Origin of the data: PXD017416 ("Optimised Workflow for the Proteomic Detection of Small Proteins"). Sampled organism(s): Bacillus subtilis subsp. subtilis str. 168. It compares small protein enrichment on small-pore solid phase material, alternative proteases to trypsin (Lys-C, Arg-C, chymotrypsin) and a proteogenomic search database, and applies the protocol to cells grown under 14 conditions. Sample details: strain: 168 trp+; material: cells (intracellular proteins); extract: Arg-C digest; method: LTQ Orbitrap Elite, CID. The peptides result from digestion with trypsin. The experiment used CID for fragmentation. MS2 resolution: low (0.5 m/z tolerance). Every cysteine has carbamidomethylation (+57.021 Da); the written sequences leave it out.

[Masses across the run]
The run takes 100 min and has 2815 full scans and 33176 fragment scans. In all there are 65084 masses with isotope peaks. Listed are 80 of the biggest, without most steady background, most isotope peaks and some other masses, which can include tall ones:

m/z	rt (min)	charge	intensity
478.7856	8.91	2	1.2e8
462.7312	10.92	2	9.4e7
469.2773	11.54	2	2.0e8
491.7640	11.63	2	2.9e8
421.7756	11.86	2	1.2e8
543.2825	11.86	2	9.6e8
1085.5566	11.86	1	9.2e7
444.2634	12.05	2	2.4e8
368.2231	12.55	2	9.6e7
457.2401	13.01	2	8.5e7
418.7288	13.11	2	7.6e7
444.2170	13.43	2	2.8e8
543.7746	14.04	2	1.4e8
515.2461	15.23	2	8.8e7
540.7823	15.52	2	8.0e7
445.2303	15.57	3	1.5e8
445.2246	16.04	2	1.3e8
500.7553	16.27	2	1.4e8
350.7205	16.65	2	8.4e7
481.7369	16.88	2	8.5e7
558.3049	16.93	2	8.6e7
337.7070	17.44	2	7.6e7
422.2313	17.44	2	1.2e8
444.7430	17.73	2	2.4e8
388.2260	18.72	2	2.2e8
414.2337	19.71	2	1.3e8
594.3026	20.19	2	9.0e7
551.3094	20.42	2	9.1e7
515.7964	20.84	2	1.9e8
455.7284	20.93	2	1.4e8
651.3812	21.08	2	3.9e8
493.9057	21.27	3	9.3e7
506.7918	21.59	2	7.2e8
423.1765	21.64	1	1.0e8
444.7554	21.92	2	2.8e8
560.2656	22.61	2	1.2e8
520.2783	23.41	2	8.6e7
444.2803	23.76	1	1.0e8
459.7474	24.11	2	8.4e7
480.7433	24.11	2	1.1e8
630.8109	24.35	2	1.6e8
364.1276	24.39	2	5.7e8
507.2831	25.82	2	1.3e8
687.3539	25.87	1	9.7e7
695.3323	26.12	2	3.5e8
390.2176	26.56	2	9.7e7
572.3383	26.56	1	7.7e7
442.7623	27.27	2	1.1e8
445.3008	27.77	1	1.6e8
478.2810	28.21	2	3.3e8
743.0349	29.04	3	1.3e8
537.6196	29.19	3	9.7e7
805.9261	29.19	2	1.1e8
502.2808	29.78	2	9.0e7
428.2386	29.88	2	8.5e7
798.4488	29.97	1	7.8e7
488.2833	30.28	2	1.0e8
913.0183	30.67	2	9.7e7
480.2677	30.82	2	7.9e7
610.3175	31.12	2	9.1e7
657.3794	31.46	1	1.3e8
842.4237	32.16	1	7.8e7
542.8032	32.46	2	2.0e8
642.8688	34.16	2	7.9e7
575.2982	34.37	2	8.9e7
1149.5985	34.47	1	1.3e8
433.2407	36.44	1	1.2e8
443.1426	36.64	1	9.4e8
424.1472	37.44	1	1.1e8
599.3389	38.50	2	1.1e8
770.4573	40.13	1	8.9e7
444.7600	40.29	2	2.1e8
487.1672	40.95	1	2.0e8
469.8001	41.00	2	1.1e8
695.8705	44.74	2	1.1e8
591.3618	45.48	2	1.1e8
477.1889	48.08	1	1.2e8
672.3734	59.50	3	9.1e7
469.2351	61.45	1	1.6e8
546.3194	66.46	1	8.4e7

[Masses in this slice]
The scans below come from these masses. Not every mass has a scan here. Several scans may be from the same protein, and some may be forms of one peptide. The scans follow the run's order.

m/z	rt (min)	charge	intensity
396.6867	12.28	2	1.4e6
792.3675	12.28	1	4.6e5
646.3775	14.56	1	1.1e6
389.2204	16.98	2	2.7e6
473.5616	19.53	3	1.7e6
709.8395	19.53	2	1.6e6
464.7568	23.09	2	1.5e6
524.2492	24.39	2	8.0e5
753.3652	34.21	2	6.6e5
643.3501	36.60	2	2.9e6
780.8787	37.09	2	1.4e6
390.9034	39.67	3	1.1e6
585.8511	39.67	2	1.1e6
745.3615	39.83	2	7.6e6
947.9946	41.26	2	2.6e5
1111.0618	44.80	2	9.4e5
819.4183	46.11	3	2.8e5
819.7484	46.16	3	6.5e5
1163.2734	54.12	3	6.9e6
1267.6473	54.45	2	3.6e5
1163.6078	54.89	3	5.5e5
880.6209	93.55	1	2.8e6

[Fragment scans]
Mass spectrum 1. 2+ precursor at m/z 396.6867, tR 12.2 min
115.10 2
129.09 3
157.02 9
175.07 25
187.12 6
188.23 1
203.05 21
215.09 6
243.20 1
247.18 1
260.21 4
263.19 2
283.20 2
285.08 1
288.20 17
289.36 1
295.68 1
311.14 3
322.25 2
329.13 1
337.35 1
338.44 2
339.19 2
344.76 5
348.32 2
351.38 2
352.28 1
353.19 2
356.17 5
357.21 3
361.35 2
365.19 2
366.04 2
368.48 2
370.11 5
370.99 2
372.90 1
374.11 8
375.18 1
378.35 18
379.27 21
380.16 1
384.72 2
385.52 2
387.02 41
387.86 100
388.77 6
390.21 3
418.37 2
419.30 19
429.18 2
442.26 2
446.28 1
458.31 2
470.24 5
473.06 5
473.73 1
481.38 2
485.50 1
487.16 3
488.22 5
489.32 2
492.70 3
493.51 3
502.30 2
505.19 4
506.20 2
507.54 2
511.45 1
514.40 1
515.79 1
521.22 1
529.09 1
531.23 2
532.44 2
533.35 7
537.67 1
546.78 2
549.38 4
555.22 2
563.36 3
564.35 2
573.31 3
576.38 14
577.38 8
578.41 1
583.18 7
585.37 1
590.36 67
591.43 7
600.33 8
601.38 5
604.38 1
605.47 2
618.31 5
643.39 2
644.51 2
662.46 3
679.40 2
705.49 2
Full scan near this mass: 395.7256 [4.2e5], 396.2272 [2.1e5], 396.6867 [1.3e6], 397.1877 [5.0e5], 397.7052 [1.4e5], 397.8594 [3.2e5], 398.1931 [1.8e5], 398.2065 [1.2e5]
Identified fragments:
288.20: y2 +IR
419.30: y3 +M
533.35: y4 +N
590.36: y5 +G
203.05: b2 +SD
260.21: b3 +G
374.11: b4 +N
505.19: b5 +M
618.31: b6 +I
573.31: y5-17
356.17: b4-18
487.16: b5-18
488.22: b5-17
600.33: b6-18
175.07: a2 or y1
387.86: parent-18^2
375.18: b4+i
489.32: b5-17+i
506.20: b5+i
591.43: y5+i
Leading candidate: SDGNMIR
Assignment confidence: secure, 99%
Lower-ranked matches: none found
From: Ribosome-recycling factor (frr, P81101)

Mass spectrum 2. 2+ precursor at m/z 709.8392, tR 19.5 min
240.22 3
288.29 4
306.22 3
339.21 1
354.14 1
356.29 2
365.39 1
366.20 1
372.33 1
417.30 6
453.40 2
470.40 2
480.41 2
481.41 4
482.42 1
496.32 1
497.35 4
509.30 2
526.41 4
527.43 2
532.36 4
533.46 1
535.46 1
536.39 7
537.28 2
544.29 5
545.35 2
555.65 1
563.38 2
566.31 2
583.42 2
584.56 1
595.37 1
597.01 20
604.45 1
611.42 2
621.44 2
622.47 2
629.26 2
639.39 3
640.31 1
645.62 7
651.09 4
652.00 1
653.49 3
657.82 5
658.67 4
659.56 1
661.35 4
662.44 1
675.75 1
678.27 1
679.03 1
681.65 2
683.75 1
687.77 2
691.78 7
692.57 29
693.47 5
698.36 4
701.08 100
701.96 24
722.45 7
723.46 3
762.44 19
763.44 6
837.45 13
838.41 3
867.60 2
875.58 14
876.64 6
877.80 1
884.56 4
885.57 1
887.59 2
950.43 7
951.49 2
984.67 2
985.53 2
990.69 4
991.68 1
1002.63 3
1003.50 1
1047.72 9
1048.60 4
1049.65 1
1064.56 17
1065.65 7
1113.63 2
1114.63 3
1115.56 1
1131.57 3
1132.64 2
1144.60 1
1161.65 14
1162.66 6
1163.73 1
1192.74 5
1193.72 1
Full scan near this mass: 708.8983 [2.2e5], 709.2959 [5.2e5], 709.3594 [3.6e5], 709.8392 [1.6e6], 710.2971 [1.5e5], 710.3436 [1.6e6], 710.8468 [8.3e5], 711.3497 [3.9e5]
Identified fragments:
288.29: y2 +LR
417.30: y3 +E
532.36: y4 +D
661.35: y5 +E
762.44: y6 +T
875.58: y7 +I
990.69: y8 +D
1047.72: y9 +G
1161.65: y10 +N
645.62: y11^2 +K
544.29: b5
1002.63: b9
1131.57: b10 +E
240.22: b2-18
526.41: b5-18
639.39: b6-18
1114.63: b10-17
701.08: parent-18^2
533.46: y4+i
545.35: b5+i
662.44: y5+i
763.44: y6+i
876.64: y7+i
991.68: y8+i
1003.50: b9+i
1048.60: y9+i
1115.56: b10-17+i
1132.64: b10+i
1162.66: y10+i
Leading candidate: EKNGDITEDELR
Assignment confidence: secure, 99%
Lower-ranked matches: none found
From: Ribosome-recycling factor (frr, P81101)

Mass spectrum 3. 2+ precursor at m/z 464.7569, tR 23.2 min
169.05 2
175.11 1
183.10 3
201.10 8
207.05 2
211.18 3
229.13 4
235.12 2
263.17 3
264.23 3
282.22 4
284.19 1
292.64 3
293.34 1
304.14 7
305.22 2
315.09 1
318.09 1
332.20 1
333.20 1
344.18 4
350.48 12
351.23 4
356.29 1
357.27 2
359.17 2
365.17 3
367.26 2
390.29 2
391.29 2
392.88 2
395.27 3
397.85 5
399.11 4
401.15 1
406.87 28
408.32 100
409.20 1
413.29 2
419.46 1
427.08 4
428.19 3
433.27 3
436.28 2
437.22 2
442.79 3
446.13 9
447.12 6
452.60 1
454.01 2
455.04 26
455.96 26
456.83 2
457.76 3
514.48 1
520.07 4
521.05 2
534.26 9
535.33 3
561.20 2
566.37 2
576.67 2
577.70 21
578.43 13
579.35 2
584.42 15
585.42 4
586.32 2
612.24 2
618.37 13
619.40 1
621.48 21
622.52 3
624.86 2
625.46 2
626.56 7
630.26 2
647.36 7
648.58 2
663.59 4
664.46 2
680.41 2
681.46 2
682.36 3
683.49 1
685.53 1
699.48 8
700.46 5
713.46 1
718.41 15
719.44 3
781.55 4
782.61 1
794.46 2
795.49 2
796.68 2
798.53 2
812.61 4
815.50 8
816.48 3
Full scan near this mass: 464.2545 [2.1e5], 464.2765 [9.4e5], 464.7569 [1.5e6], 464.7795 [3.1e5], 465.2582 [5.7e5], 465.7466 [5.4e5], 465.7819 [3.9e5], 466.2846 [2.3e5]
Identified fragments:
304.14: y2 +ER
433.27: y3 +E
534.26: y4 +T
647.36: y5 +L
718.41: y6 +A
815.50: y7 +P
408.32: y7^2
211.18: b2 +IP
282.22: b3 +A
395.27: b4 +L
625.46: b6 +TE
264.23: b3-18
183.10: a2
367.26: a4
455.96: parent-18^2
535.33: y4+i
719.44: y6+i
816.48: y7+i
Leading candidate: IPALTEER
Assignment confidence: secure, 99%
Lower-ranked matches: none found
From: Ribosome-recycling factor (frr, P81101)

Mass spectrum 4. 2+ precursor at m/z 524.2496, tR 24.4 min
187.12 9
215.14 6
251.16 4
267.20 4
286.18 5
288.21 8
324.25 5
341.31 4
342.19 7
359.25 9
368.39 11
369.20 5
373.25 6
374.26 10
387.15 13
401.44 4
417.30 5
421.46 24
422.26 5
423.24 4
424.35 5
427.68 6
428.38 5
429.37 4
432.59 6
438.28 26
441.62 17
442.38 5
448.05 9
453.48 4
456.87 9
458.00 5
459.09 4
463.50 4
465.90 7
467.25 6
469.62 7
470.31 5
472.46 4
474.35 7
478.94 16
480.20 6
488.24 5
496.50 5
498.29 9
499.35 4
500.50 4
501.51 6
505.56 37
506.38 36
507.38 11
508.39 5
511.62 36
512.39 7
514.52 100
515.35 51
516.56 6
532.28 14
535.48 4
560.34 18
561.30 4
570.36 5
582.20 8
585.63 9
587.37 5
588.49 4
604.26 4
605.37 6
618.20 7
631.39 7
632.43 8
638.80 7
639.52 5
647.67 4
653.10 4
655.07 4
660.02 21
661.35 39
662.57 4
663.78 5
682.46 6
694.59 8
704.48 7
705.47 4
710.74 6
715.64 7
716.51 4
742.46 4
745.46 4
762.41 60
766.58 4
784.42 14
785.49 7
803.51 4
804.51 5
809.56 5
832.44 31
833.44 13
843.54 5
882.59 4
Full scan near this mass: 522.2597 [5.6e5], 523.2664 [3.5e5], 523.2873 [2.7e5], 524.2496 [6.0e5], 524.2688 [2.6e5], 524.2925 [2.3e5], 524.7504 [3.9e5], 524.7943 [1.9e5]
Against scan 2, the neutral mass is about 371.18 Da lighter. Recurring here: scan 2's y2, y3, y4, y5 and y6. Shifted by that mass: that scan's b9 to 631.39 (b6 here).
Identified fragments:
288.21: y2 +LR
417.30: y3 +E
532.28: y4 +D
661.35: y5 +E
762.41: y6 +T
438.28: y7^2 +I
286.18: b3 +GDI
387.15: b4 +T
631.39: b6 +ED
498.29: b5-18
359.25: a4
Leading candidate: GDITEDELR
Assignment confidence: secure, 99%
Lower-ranked matches: none found
From: Ribosome-recycling factor (frr, P81101)

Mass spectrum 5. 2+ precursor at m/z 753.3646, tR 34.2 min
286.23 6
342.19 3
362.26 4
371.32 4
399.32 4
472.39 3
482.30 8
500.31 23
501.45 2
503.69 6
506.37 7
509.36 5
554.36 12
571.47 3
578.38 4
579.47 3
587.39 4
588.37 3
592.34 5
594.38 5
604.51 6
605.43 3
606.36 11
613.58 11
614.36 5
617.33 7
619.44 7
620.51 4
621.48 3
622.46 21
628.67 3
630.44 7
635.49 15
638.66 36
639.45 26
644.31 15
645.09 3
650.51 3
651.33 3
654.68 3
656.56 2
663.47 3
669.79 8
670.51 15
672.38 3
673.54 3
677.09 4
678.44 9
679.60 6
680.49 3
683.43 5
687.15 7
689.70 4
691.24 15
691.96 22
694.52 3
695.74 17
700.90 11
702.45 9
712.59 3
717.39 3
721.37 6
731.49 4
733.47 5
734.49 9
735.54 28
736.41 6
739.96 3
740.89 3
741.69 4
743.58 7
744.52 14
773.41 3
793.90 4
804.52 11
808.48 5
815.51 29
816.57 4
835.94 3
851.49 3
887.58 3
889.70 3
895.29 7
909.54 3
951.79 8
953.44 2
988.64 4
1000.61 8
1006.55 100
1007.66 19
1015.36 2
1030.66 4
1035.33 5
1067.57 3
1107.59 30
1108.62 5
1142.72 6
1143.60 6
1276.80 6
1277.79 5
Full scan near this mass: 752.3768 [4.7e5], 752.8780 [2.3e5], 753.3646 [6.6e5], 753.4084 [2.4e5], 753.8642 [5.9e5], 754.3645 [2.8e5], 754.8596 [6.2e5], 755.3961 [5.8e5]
Identified fragments:
606.36: y5
721.37: y6 +D
808.48: y7 +S
909.54: y8 +T
1006.55: y9 +P
1107.59: y10 +T
554.36: y10^2
286.23: b3 +DLG
399.32: b4 +L
500.31: b5 +T
482.30: b5-18
371.32: a4
472.39: a5
670.51: a7
744.52: parent-18^2
501.45: b5+i
1007.66: y9+i
1108.62: y10+i
Leading candidate: DLGLTPTSDGNM[Oxidation]IR
Assignment confidence: secure, 99%
Lower-ranked matches: none found
From: Ribosome-recycling factor (frr, P81101)

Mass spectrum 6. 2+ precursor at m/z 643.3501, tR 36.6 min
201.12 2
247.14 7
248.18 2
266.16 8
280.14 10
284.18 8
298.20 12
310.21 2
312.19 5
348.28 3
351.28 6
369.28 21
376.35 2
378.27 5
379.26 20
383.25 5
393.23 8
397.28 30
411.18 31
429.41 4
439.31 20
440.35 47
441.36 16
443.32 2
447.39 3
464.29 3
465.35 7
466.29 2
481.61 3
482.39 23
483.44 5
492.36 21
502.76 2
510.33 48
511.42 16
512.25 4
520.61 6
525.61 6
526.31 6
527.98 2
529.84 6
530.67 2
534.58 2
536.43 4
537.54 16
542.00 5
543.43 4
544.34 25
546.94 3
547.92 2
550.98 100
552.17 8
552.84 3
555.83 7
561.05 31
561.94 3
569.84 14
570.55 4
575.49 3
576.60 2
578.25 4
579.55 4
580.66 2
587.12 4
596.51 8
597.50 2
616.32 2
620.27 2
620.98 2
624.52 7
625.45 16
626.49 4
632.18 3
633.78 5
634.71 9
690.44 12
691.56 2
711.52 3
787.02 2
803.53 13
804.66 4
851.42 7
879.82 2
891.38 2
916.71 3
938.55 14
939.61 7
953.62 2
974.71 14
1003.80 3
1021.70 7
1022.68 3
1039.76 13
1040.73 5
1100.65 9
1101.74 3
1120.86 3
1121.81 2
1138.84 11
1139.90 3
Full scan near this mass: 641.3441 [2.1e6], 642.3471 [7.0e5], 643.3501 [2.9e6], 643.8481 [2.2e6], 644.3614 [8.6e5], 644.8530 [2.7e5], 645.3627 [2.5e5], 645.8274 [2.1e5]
Identified fragments:
247.14: y2 +VE
348.28: y3 +T
447.39: y4 +V
575.49: y5 +K
690.44: y6 +D
803.53: y7 +L
916.71: y8 +L
1100.65: y10 +PS
550.98: y10^2
596.51: b6
711.52: b7 +D
938.55: b9 +KV
1039.76: b10 +T
1138.84: b11 +V
266.16: b3-17
465.35: b5-18
1021.70: b10-18
561.05: b11-18^2
634.71: parent-18^2
597.50: b6+i
691.56: y6+i
804.66: y7+i
939.61: b9+i
1040.73: b10+i
1101.74: y10+i
1139.90: b11+i
Leading candidate: ANPSLLDKVTVE
Assignment confidence: secure, 99%
Lower-ranked matches: none found
From: Ribosome-recycling factor (frr, P81101)

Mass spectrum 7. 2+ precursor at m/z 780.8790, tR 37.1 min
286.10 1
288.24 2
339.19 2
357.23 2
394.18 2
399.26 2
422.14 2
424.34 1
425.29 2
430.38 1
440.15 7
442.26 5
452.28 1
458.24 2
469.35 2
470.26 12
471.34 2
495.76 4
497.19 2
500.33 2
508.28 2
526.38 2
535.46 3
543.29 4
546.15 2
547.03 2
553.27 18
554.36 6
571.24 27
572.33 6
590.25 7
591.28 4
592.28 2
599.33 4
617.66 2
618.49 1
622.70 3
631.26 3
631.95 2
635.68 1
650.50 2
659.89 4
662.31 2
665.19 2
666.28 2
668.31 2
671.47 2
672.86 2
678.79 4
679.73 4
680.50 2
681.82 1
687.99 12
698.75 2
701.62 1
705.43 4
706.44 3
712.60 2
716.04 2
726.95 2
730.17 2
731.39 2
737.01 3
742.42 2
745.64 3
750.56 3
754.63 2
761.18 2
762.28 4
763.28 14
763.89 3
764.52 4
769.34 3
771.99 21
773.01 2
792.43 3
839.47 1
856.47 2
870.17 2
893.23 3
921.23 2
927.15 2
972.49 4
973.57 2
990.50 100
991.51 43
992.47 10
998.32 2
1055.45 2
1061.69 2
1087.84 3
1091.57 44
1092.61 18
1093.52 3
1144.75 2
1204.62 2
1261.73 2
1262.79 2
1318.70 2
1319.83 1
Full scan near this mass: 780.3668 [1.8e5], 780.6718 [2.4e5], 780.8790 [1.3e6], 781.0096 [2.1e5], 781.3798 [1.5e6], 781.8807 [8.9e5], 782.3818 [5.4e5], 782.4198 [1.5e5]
Identified fragments:
590.25: y5
705.43: y6 +D
792.43: y7 +S
990.50: y9 +PT
495.76: y9^2
1091.57: y10 +T
687.99: y13^2 +LGL
470.26: b5
571.24: b6 +T
769.34: b8 +PT
856.47: b9 +S
972.49: y9-18
553.27: b6-18
650.50: b7-18
442.26: a5
543.29: a6
771.99: parent-18^2
471.34: b5+i
554.36: b6-18+i
973.57: y9-18+i
991.51: y9+i
1092.61: y10+i
Leading candidate: ADLGLTPTSDGNMIR
Assignment confidence: probable, 90%
Lower-ranked matches: none found
From: Ribosome-recycling factor (frr, P81101)

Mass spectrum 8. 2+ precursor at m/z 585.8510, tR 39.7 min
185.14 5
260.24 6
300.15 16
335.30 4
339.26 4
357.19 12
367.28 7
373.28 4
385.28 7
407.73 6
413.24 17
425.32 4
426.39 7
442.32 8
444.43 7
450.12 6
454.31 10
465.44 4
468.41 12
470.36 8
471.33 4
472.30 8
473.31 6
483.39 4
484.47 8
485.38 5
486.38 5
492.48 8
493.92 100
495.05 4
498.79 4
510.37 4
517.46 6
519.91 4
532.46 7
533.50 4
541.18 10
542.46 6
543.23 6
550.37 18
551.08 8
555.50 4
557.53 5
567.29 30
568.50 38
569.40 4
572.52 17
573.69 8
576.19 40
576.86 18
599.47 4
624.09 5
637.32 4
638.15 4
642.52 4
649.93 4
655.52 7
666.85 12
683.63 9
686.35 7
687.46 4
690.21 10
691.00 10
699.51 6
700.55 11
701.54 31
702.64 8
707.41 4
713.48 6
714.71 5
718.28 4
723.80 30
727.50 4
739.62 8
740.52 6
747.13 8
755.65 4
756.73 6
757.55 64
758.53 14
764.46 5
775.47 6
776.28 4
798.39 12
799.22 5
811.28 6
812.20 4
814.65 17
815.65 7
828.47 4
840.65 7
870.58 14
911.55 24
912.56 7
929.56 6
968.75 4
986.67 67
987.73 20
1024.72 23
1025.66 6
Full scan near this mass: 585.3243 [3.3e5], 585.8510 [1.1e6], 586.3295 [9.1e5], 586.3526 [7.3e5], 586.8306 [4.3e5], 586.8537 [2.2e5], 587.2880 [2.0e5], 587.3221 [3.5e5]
Identified fragments:
260.24: y2 +LK
373.28: y3 +I
444.43: y4 +A
572.52: y5 +K
701.54: y6 +E
814.65: y7 +I
929.56: y8 +D
986.67: y9 +G
493.92: y9^2
550.37: y10^2 +I
185.14: b2 +AI
357.19: b4 +GD
470.36: b5 +I
599.47: b6 +E
727.50: b7 +K
798.39: b8 +A
911.55: b9 +I
1024.72: b10 +L
426.39: y4-18
555.50: y5-17
968.75: y9-18
339.26: b4-18
442.32: a5
699.51: a7
576.86: parent-18^2
573.69: y5+i
702.64: y6+i
799.22: b8+i
815.65: y7+i
987.73: y9+i
1025.66: b10+i
Leading candidate: AIGDIEKAILK
Assignment confidence: probable, 90%
Lower-ranked matches: none found
From: Ribosome-recycling factor (frr, P81101)

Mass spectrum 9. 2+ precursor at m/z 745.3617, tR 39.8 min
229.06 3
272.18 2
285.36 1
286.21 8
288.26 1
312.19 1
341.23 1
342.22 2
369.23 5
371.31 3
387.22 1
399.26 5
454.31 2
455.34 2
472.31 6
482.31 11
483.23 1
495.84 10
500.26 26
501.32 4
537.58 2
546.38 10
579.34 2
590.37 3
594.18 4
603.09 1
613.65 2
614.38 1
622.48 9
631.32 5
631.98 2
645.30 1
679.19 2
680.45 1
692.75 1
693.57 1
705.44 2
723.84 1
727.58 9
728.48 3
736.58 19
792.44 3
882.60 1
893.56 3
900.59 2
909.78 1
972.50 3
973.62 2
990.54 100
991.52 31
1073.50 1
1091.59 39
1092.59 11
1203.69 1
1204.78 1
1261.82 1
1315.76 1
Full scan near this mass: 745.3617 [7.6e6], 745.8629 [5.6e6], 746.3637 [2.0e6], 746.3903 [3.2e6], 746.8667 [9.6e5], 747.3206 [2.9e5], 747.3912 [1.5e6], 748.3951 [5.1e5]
Relative to scan 5, the neutral mass is about 16.01 Da lighter. Shared peaks include scan 5's b3, b4 and b5. Moved by the same mass: scan 5's y5 to 590.37, y6 to 705.44, y7 to 792.44, y8 to 893.56, y9 to 990.54.
Identified fragments:
288.26: y2 +IR
590.37: y5 +GNM
705.44: y6 +D
792.44: y7 +S
893.56: y8 +T
990.54: y9 +P
495.84: y9^2
1091.59: y10 +T
546.38: y10^2
631.32: y12^2 +GL
229.06: b2 +DL
286.21: b3 +G
399.26: b4 +L
500.26: b5 +T
900.59: b9
972.50: y9-18
622.48: y12-18^2
482.31: b5-18
680.45: b7-18
371.31: a4
472.31: a5
736.58: parent-18^2
483.23: b5-18+i
501.32: b5+i
973.62: y9-18+i
991.52: y9+i
1092.59: y10+i
Leading candidate: DLGLTPTSDGNMIR
Assignment confidence: secure, 99%
Lower-ranked matches: none found
From: Ribosome-recycling factor (frr, P81101)

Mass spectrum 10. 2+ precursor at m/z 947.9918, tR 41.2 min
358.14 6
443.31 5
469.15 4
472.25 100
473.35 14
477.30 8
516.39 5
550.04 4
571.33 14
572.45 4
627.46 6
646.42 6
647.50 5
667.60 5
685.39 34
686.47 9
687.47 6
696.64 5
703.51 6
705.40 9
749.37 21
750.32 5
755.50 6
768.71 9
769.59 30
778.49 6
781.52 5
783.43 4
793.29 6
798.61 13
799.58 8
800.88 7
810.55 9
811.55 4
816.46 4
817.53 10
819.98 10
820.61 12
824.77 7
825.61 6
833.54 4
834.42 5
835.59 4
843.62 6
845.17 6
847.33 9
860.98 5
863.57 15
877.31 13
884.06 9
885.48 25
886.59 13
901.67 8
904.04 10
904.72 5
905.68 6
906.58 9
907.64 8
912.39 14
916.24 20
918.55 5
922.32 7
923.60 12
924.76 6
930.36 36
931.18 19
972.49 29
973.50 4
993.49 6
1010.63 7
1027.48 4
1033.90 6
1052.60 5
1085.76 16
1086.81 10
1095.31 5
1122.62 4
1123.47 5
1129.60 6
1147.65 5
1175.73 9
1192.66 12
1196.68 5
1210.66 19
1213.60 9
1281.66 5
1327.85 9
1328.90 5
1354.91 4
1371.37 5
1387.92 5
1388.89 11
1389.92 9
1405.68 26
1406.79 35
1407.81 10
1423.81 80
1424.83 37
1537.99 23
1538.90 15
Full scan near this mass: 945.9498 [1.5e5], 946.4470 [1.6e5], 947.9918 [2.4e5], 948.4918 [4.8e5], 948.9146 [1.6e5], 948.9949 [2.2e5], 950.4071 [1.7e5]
Identified fragments:
472.25: y4
571.33: y5 +V
685.39: y6 +N
798.61: y7 +I
885.48: y8 +S
972.49: y9 +S
1085.76: y10 +L
1213.60: y11 +Q
1327.85: y12 +N
1537.99: y14 +PL
769.59: y14^2
819.98: y15^2 +T
884.06: y16^2 +Q
810.55: b8
923.60: b9 +L
1010.63: b10 +S
1210.66: b12 +SI
1423.81: b14 +NV
781.52: y7-17
1196.68: y11-17
906.58: b9-17
993.49: b10-17
1192.66: b12-18
1405.68: b14-18
1406.79: b14-17
473.35: y4+i
572.45: y5+i
686.47: y6+i
799.58: y7+i
811.55: b8+i
886.59: y8+i
924.76: b9+i
973.50: y9+i
1086.81: y10+i
1328.90: y12+i
1407.81: b14-17+i
1424.83: b14+i
1538.90: y14+i
Leading candidate: GAQTPLNQLSSINVPEAR
Assignment confidence: probable, 90%
Lower-ranked matches: none found
From: Ribosome-recycling factor (frr, P81101)

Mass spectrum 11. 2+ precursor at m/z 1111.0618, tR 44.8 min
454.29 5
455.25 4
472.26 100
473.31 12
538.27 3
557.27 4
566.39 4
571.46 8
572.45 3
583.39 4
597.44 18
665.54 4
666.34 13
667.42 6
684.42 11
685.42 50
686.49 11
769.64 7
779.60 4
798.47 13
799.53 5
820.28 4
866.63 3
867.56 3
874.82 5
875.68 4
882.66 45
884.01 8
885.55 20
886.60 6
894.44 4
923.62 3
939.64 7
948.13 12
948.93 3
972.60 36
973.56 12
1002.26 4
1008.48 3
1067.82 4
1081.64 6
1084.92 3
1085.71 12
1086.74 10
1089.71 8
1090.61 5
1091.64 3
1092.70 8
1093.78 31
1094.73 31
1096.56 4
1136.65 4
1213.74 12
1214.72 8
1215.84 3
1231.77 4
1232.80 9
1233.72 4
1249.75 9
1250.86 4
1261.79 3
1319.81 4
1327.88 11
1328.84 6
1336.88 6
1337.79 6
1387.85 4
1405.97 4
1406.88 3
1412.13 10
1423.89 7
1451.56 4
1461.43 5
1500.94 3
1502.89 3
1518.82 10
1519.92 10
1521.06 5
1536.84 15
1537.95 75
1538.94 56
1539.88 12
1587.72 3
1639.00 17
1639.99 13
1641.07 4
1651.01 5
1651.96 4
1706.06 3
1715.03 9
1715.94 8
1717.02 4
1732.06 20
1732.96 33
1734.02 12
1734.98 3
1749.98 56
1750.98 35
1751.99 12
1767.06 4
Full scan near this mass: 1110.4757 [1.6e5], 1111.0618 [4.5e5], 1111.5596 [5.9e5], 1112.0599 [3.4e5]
Relative to scan 10, the neutral mass is about 326.14 Da heavier. Shared peaks include that scan's y8, y9, y10, y11, y12, y14, y14^2 and y16^2. Moved by the same mass: that scan's b8 to 1136.65 (b10 here), b9 to 1249.75 (b11 here), b10 to 1336.88 (b12 here), b12 to 1536.84 (b14 here), b14 to 1749.98 (b16 here).
Identified fragments:
472.26: y4
571.46: y5 +V
685.42: y6 +N
798.47: y7 +I
885.55: y8 +S
972.60: y9 +S
1085.71: y10 +L
1213.74: y11 +Q
1327.88: y12 +N
1537.95: y14 +PL
769.64: y14^2
1639.00: y15 +T
1767.06: y16 +Q
884.01: y16^2
948.13: y18^2 +GA
583.39: b5
684.42: b6 +T
894.44: b8 +PL
1008.48: b9 +N
1136.65: b10 +Q
1249.75: b11 +L
1336.88: b12 +S
1536.84: b14 +SI
1651.01: b15 +N
1749.98: b16 +V
454.29: y4-18
566.39: b5-17
666.34: b6-18
1231.77: b11-18
1518.82: b14-18
1732.06: b16-18
1732.96: b16-17
473.31: y4+i
572.45: y5+i
686.49: y6+i
799.53: y7+i
886.60: y8+i
973.56: y9+i
1086.74: y10+i
1214.72: y11+i
1250.86: b11+i
1328.84: y12+i
1337.79: b12+i
1538.94: y14+i
1639.99: y15+i
1651.96: b15+i
1734.02: b16-17+i
1750.98: b16+i
Leading candidate: YYGAQTPLNQLSSINVPEAR
Assignment confidence: secure, 99%
Lower-ranked matches: none found
From: Ribosome-recycling factor (frr, P81101)

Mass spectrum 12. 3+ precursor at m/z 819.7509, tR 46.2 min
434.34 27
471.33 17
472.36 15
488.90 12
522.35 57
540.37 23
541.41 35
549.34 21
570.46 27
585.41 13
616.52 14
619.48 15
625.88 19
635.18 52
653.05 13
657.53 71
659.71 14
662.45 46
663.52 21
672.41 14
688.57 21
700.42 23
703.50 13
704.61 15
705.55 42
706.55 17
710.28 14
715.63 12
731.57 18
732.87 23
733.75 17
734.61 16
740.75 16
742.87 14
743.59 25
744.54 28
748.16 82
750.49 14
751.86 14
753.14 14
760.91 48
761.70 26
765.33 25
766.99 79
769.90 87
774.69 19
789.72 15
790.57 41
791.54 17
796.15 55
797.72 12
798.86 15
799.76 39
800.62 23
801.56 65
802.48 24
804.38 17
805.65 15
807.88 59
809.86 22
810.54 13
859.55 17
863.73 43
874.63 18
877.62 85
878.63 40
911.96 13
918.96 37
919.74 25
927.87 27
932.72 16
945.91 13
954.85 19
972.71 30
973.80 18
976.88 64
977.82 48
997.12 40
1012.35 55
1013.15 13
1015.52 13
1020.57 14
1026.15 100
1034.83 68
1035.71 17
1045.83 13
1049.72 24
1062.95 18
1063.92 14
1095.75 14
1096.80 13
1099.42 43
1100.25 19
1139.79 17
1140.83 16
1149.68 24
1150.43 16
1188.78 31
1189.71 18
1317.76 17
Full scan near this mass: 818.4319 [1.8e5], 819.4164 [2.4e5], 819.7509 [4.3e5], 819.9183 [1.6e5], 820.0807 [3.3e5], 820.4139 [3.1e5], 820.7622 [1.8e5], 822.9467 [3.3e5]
Identified fragments:
434.34: y4
549.34: y5 +D
662.45: y6 +I
790.57: y7 +K
877.62: y8 +S
1139.79: y10 +YV
635.18: y11^2 +E
742.87: y13^2 +TD
799.76: y14^2 +L
863.73: y15^2 +K
927.87: y16^2 +Q
1034.83: y18^2 +DV
1099.42: y19^2 +E
1149.68: y20^2 +T
766.99: y20^3
796.15: y21^3 +S
859.55: b8
972.71: b9 +L
1188.78: b11 +TD
1317.76: b12 +E
659.71: b12^2
954.85: b17^2
1012.35: b18^2 +D
976.88: y9 or y17^2
663.52: y6+i
791.54: y7+i
878.63: y8+i
973.80: b9+i
1189.71: b11+i
Leading candidate: ASTEDVQKLTDEYVSKIDSVTK with an M+1 precursor
Assignment confidence: probable, 90%
Lower-ranked matches: ASTEDVQ[Deamidated]KLTDEYVSKIDSVTK - outside chance, 10%
Deamidation and a 13C precursor both add about 1 Da.
From: Ribosome-recycling factor (frr, P81101)

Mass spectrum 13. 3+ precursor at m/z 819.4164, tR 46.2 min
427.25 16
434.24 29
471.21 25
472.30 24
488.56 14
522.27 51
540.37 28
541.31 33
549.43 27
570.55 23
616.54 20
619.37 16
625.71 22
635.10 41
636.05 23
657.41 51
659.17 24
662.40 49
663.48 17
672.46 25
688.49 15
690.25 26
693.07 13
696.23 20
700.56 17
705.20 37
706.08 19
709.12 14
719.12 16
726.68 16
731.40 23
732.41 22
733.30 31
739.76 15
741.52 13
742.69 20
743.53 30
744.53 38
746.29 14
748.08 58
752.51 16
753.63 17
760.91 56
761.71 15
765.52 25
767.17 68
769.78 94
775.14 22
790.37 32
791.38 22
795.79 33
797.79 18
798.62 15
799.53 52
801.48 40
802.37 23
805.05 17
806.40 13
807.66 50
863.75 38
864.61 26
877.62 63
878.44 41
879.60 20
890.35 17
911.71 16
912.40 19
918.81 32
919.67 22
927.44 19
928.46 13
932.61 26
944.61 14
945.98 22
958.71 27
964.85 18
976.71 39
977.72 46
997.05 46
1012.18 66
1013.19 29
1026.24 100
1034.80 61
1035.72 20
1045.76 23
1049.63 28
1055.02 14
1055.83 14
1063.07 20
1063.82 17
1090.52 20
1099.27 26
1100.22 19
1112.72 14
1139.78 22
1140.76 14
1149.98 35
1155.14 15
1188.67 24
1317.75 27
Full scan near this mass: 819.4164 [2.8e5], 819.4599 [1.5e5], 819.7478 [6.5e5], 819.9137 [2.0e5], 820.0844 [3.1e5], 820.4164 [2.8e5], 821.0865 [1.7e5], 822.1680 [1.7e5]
Identified fragments:
434.24: y4
549.43: y5 +D
662.40: y6 +I
877.62: y8 +SK
976.71: y9 +V
1139.78: y10 +Y
635.10: y11^2 +E
799.53: y14^2 +LTD
863.75: y15^2 +K
1034.80: y18^2 +DVQ
1099.27: y19^2 +E
733.30: y19^3
1149.98: y20^2 +T
767.17: y20^3
731.40: b7
1188.67: b11
1317.75: b12 +E
1012.18: b18^2
790.37: y7 or b14^2
663.48: y6+i
878.44: y8+i
1140.76: y10+i
Leading candidate: ASTEDVQKLTDEYVSKIDSVTK
Assignment confidence: secure, 99%
Lower-ranked matches: none found
From: Ribosome-recycling factor (frr, P81101)

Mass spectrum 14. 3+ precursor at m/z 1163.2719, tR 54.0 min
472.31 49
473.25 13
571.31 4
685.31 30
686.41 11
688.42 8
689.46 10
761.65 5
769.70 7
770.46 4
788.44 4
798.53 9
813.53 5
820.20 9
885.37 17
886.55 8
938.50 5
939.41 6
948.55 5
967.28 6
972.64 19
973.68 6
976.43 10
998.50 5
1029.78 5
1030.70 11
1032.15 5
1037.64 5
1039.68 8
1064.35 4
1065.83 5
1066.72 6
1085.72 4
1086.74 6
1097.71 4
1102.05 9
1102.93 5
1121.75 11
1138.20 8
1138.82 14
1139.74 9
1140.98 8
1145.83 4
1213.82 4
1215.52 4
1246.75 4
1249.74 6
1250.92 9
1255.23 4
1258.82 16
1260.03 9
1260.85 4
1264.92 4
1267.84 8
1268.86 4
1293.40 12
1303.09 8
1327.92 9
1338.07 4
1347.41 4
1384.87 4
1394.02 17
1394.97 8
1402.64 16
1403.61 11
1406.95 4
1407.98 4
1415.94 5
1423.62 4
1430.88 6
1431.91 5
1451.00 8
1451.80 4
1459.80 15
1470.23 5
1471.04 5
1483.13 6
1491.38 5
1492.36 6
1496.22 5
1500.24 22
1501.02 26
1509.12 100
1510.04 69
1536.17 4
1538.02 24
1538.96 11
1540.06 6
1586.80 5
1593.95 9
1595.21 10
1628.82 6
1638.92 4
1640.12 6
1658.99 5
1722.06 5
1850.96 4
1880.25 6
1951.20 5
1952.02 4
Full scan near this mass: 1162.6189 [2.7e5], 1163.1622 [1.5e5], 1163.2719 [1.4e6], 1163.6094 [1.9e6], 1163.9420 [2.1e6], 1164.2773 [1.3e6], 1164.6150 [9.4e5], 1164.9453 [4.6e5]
Compared with scan 11, the neutral mass is about 1266.68 Da heavier. Shared peaks include scan 11's y7, y8, y9, y10, y11, y12, y14 and y15. Shifted by that mass: that scan's b6 to 1951.20 (b18 here).
Identified fragments:
472.31: y4
571.31: y5 +V
685.31: y6 +N
798.53: y7 +I
885.37: y8 +S
972.64: y9 +S
1085.72: y10 +L
1213.82: y11 +Q
1327.92: y12 +N
1538.02: y14 +PL
1638.92: y15 +T
820.20: y15^2
1029.78: y19^2
938.50: b9
1039.68: b10 +T
1138.82: b11 +V
1267.84: b12 +E
1430.88: b13 +Y
1593.95: b14 +Y
1722.06: b16 +GA
1951.20: b18 +QT
976.43: b18^2
1138.20: b21^2 +PLN
1258.82: b23^2 +QL
1402.64: b26^2 +SSI
1509.12: b28^2 +NV
1121.75: b11-17
1293.40: b24-18^2
1102.05: y30^3 or y20-18^2
1500.24: b28-18^2 or b28-17^2
473.25: y4+i
686.41: y6+i
886.55: y8+i
973.68: y9+i
1139.74: b11+i
1268.86: b12+i
1431.91: b13+i
1538.96: y14+i
1952.02: b18+i
Leading candidate: ANPSLLDKVTVEYYGAQTPLNQLSSINVPEAR
Assignment confidence: secure, 99%
Lower-ranked matches: none found
From: Ribosome-recycling factor (frr, P81101)

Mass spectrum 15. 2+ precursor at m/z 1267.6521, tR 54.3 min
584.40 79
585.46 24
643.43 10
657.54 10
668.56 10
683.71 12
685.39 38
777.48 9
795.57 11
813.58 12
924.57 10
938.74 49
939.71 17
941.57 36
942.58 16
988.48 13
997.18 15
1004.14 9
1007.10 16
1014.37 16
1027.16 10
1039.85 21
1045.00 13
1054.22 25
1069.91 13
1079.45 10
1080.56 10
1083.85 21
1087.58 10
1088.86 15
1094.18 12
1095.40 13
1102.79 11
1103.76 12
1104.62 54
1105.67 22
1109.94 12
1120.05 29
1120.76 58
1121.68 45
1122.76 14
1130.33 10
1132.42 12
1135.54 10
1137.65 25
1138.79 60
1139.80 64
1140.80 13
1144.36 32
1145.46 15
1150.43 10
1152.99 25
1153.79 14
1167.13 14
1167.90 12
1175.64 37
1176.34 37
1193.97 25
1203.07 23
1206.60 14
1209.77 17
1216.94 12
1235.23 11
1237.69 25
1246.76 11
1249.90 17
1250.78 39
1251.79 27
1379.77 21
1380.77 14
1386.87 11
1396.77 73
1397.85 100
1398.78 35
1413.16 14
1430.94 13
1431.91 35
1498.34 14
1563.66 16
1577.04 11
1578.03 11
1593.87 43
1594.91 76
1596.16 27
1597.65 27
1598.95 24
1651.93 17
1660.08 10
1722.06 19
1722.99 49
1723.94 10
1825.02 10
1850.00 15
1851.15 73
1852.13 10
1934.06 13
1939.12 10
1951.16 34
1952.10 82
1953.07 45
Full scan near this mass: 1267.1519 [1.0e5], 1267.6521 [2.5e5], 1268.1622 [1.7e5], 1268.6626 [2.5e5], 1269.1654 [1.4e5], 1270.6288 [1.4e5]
Relative to scan 14, the neutral mass is about 953.50 Da lighter. Shared peaks include that scan's b9, b11, b13, b14, b16 and b18. Moved by the same mass: scan 14's y14 to 584.40 (y5 here), y15 to 685.39 (y6 here).
Identified fragments:
584.40: y5
685.39: y6 +T
813.58: y7 +Q
941.57: y9 +GA
1104.62: y10 +Y
1396.77: y12 +EY
1939.12: y17
938.74: b9
1138.79: b11 +TV
1430.94: b13 +EY
1593.87: b14 +Y
1722.06: b16 +GA
1850.00: b17 +Q
1951.16: b18 +T
924.57: y9-17
1087.58: y10-17
1934.06: b18-17
585.46: y5+i
939.71: b9+i
942.58: y9+i
1105.67: y10+i
Leading candidate: ANPSLLDKVTVEYYGAQTPLNQL
Assignment confidence: probable, 90%
Lower-ranked matches: none found
From: Ribosome-recycling factor (frr, P81101)

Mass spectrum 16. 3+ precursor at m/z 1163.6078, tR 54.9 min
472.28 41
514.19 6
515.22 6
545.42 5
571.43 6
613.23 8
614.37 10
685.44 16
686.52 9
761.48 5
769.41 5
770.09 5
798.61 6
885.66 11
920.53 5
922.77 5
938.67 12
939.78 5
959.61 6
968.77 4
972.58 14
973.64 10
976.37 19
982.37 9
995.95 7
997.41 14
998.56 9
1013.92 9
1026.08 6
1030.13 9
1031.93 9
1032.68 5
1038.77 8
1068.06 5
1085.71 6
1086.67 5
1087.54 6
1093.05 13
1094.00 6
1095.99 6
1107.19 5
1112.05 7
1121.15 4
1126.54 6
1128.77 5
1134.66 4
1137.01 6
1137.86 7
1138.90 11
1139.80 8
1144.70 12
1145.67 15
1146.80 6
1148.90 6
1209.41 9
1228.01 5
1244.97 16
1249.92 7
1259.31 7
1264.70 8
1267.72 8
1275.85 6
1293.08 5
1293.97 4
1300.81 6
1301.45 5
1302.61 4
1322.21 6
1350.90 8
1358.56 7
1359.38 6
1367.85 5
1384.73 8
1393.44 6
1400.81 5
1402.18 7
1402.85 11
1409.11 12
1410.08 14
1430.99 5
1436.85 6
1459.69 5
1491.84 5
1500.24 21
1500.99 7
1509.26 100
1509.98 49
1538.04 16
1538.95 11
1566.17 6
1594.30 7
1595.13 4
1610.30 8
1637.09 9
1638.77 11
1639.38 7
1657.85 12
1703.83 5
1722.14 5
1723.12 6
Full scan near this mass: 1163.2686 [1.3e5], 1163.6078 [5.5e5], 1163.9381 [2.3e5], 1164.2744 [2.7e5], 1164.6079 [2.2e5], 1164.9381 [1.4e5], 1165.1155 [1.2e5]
Against scan 14, this peptide measures about 1.01 Da heavier. Shared peaks include that scan's y6, y7, y8, y9, y10, y14, y15 and y19^2.
Identified fragments:
472.28: y4
571.43: y5 +V
685.44: y6 +N
798.61: y7 +I
885.66: y8 +S
972.58: y9 +S
1085.71: y10 +L
1538.04: y14
1638.77: y15 +T
1030.13: y19^2
938.67: b9
1430.99: b13
1722.14: b16 +YGA
976.37: b18^2 +Q[Deamidated]T
1259.31: b23^2
1509.26: b28^2
1657.85: b31^2 +PEA
1138.90: b21^2 or b11
1402.85: b26^2 or a13
686.52: y6+i
939.78: b9+i
973.64: y9+i
1086.67: y10+i
1538.95: y14+i
1723.12: b16+i
Leading candidate: ANPSLLDKVTVEYYGAQ[Deamidated]TPLNQLSSINVPEAR
Assignment confidence: favoured, 70%
Lower-ranked matches: ANPSLLDKVTVEYYGAQTPLNQ[Deamidated]LSSINVPEAR - outside chance, 10%; ANPSLLDKVTVEYYGAQTPLN[Deamidated]QLSSINVPEAR - outside chance, 5%
Localization is not certain.
From: Ribosome-recycling factor (frr, P81101)

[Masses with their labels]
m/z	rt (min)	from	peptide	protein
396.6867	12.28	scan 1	SDGNMIR	frr
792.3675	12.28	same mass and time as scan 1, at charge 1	SDGNMIR	frr
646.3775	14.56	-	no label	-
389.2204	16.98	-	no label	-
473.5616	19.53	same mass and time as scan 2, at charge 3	EKNGDITEDELR	frr
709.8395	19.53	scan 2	EKNGDITEDELR	frr
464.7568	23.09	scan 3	IPALTEER	frr
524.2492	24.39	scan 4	GDITEDELR	frr
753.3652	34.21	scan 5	DLGLTPTSDGNM[Oxidation]IR	frr
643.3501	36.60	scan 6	ANPSLLDKVTVE	frr
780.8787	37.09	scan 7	ADLGLTPTSDGNMIR	frr
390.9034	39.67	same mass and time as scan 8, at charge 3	AIGDIEKAILK	frr
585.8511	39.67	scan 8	AIGDIEKAILK	frr
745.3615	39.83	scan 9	DLGLTPTSDGNMIR	frr
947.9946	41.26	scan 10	GAQTPLNQLSSINVPEAR	frr
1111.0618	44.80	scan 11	YYGAQTPLNQLSSINVPEAR	frr
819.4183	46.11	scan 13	ASTEDVQKLTDEYVSKIDSVTK	frr
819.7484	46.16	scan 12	ASTEDVQKLTDEYVSKIDSVTK with an M+1 precursor	frr
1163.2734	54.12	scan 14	ANPSLLDKVTVEYYGAQTPLNQLSSINVPEAR	frr
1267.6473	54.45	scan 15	ANPSLLDKVTVEYYGAQTPLNQL	frr
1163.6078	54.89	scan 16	ANPSLLDKVTVEYYGAQ[Deamidated]TPLNQLSSINVPEAR (site uncertain)	frr
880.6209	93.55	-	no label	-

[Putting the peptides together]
- Scans 1, 2, 3, 4, 5, 6, 7, 8, 9, 10, 11, 12, 13, 14, 15 and 16: 13 peptides of Ribosome-recycling factor (frr, P81101). These scans cover residues 32-63, 74-99, 102-109 and 143-176 of its 185 residues.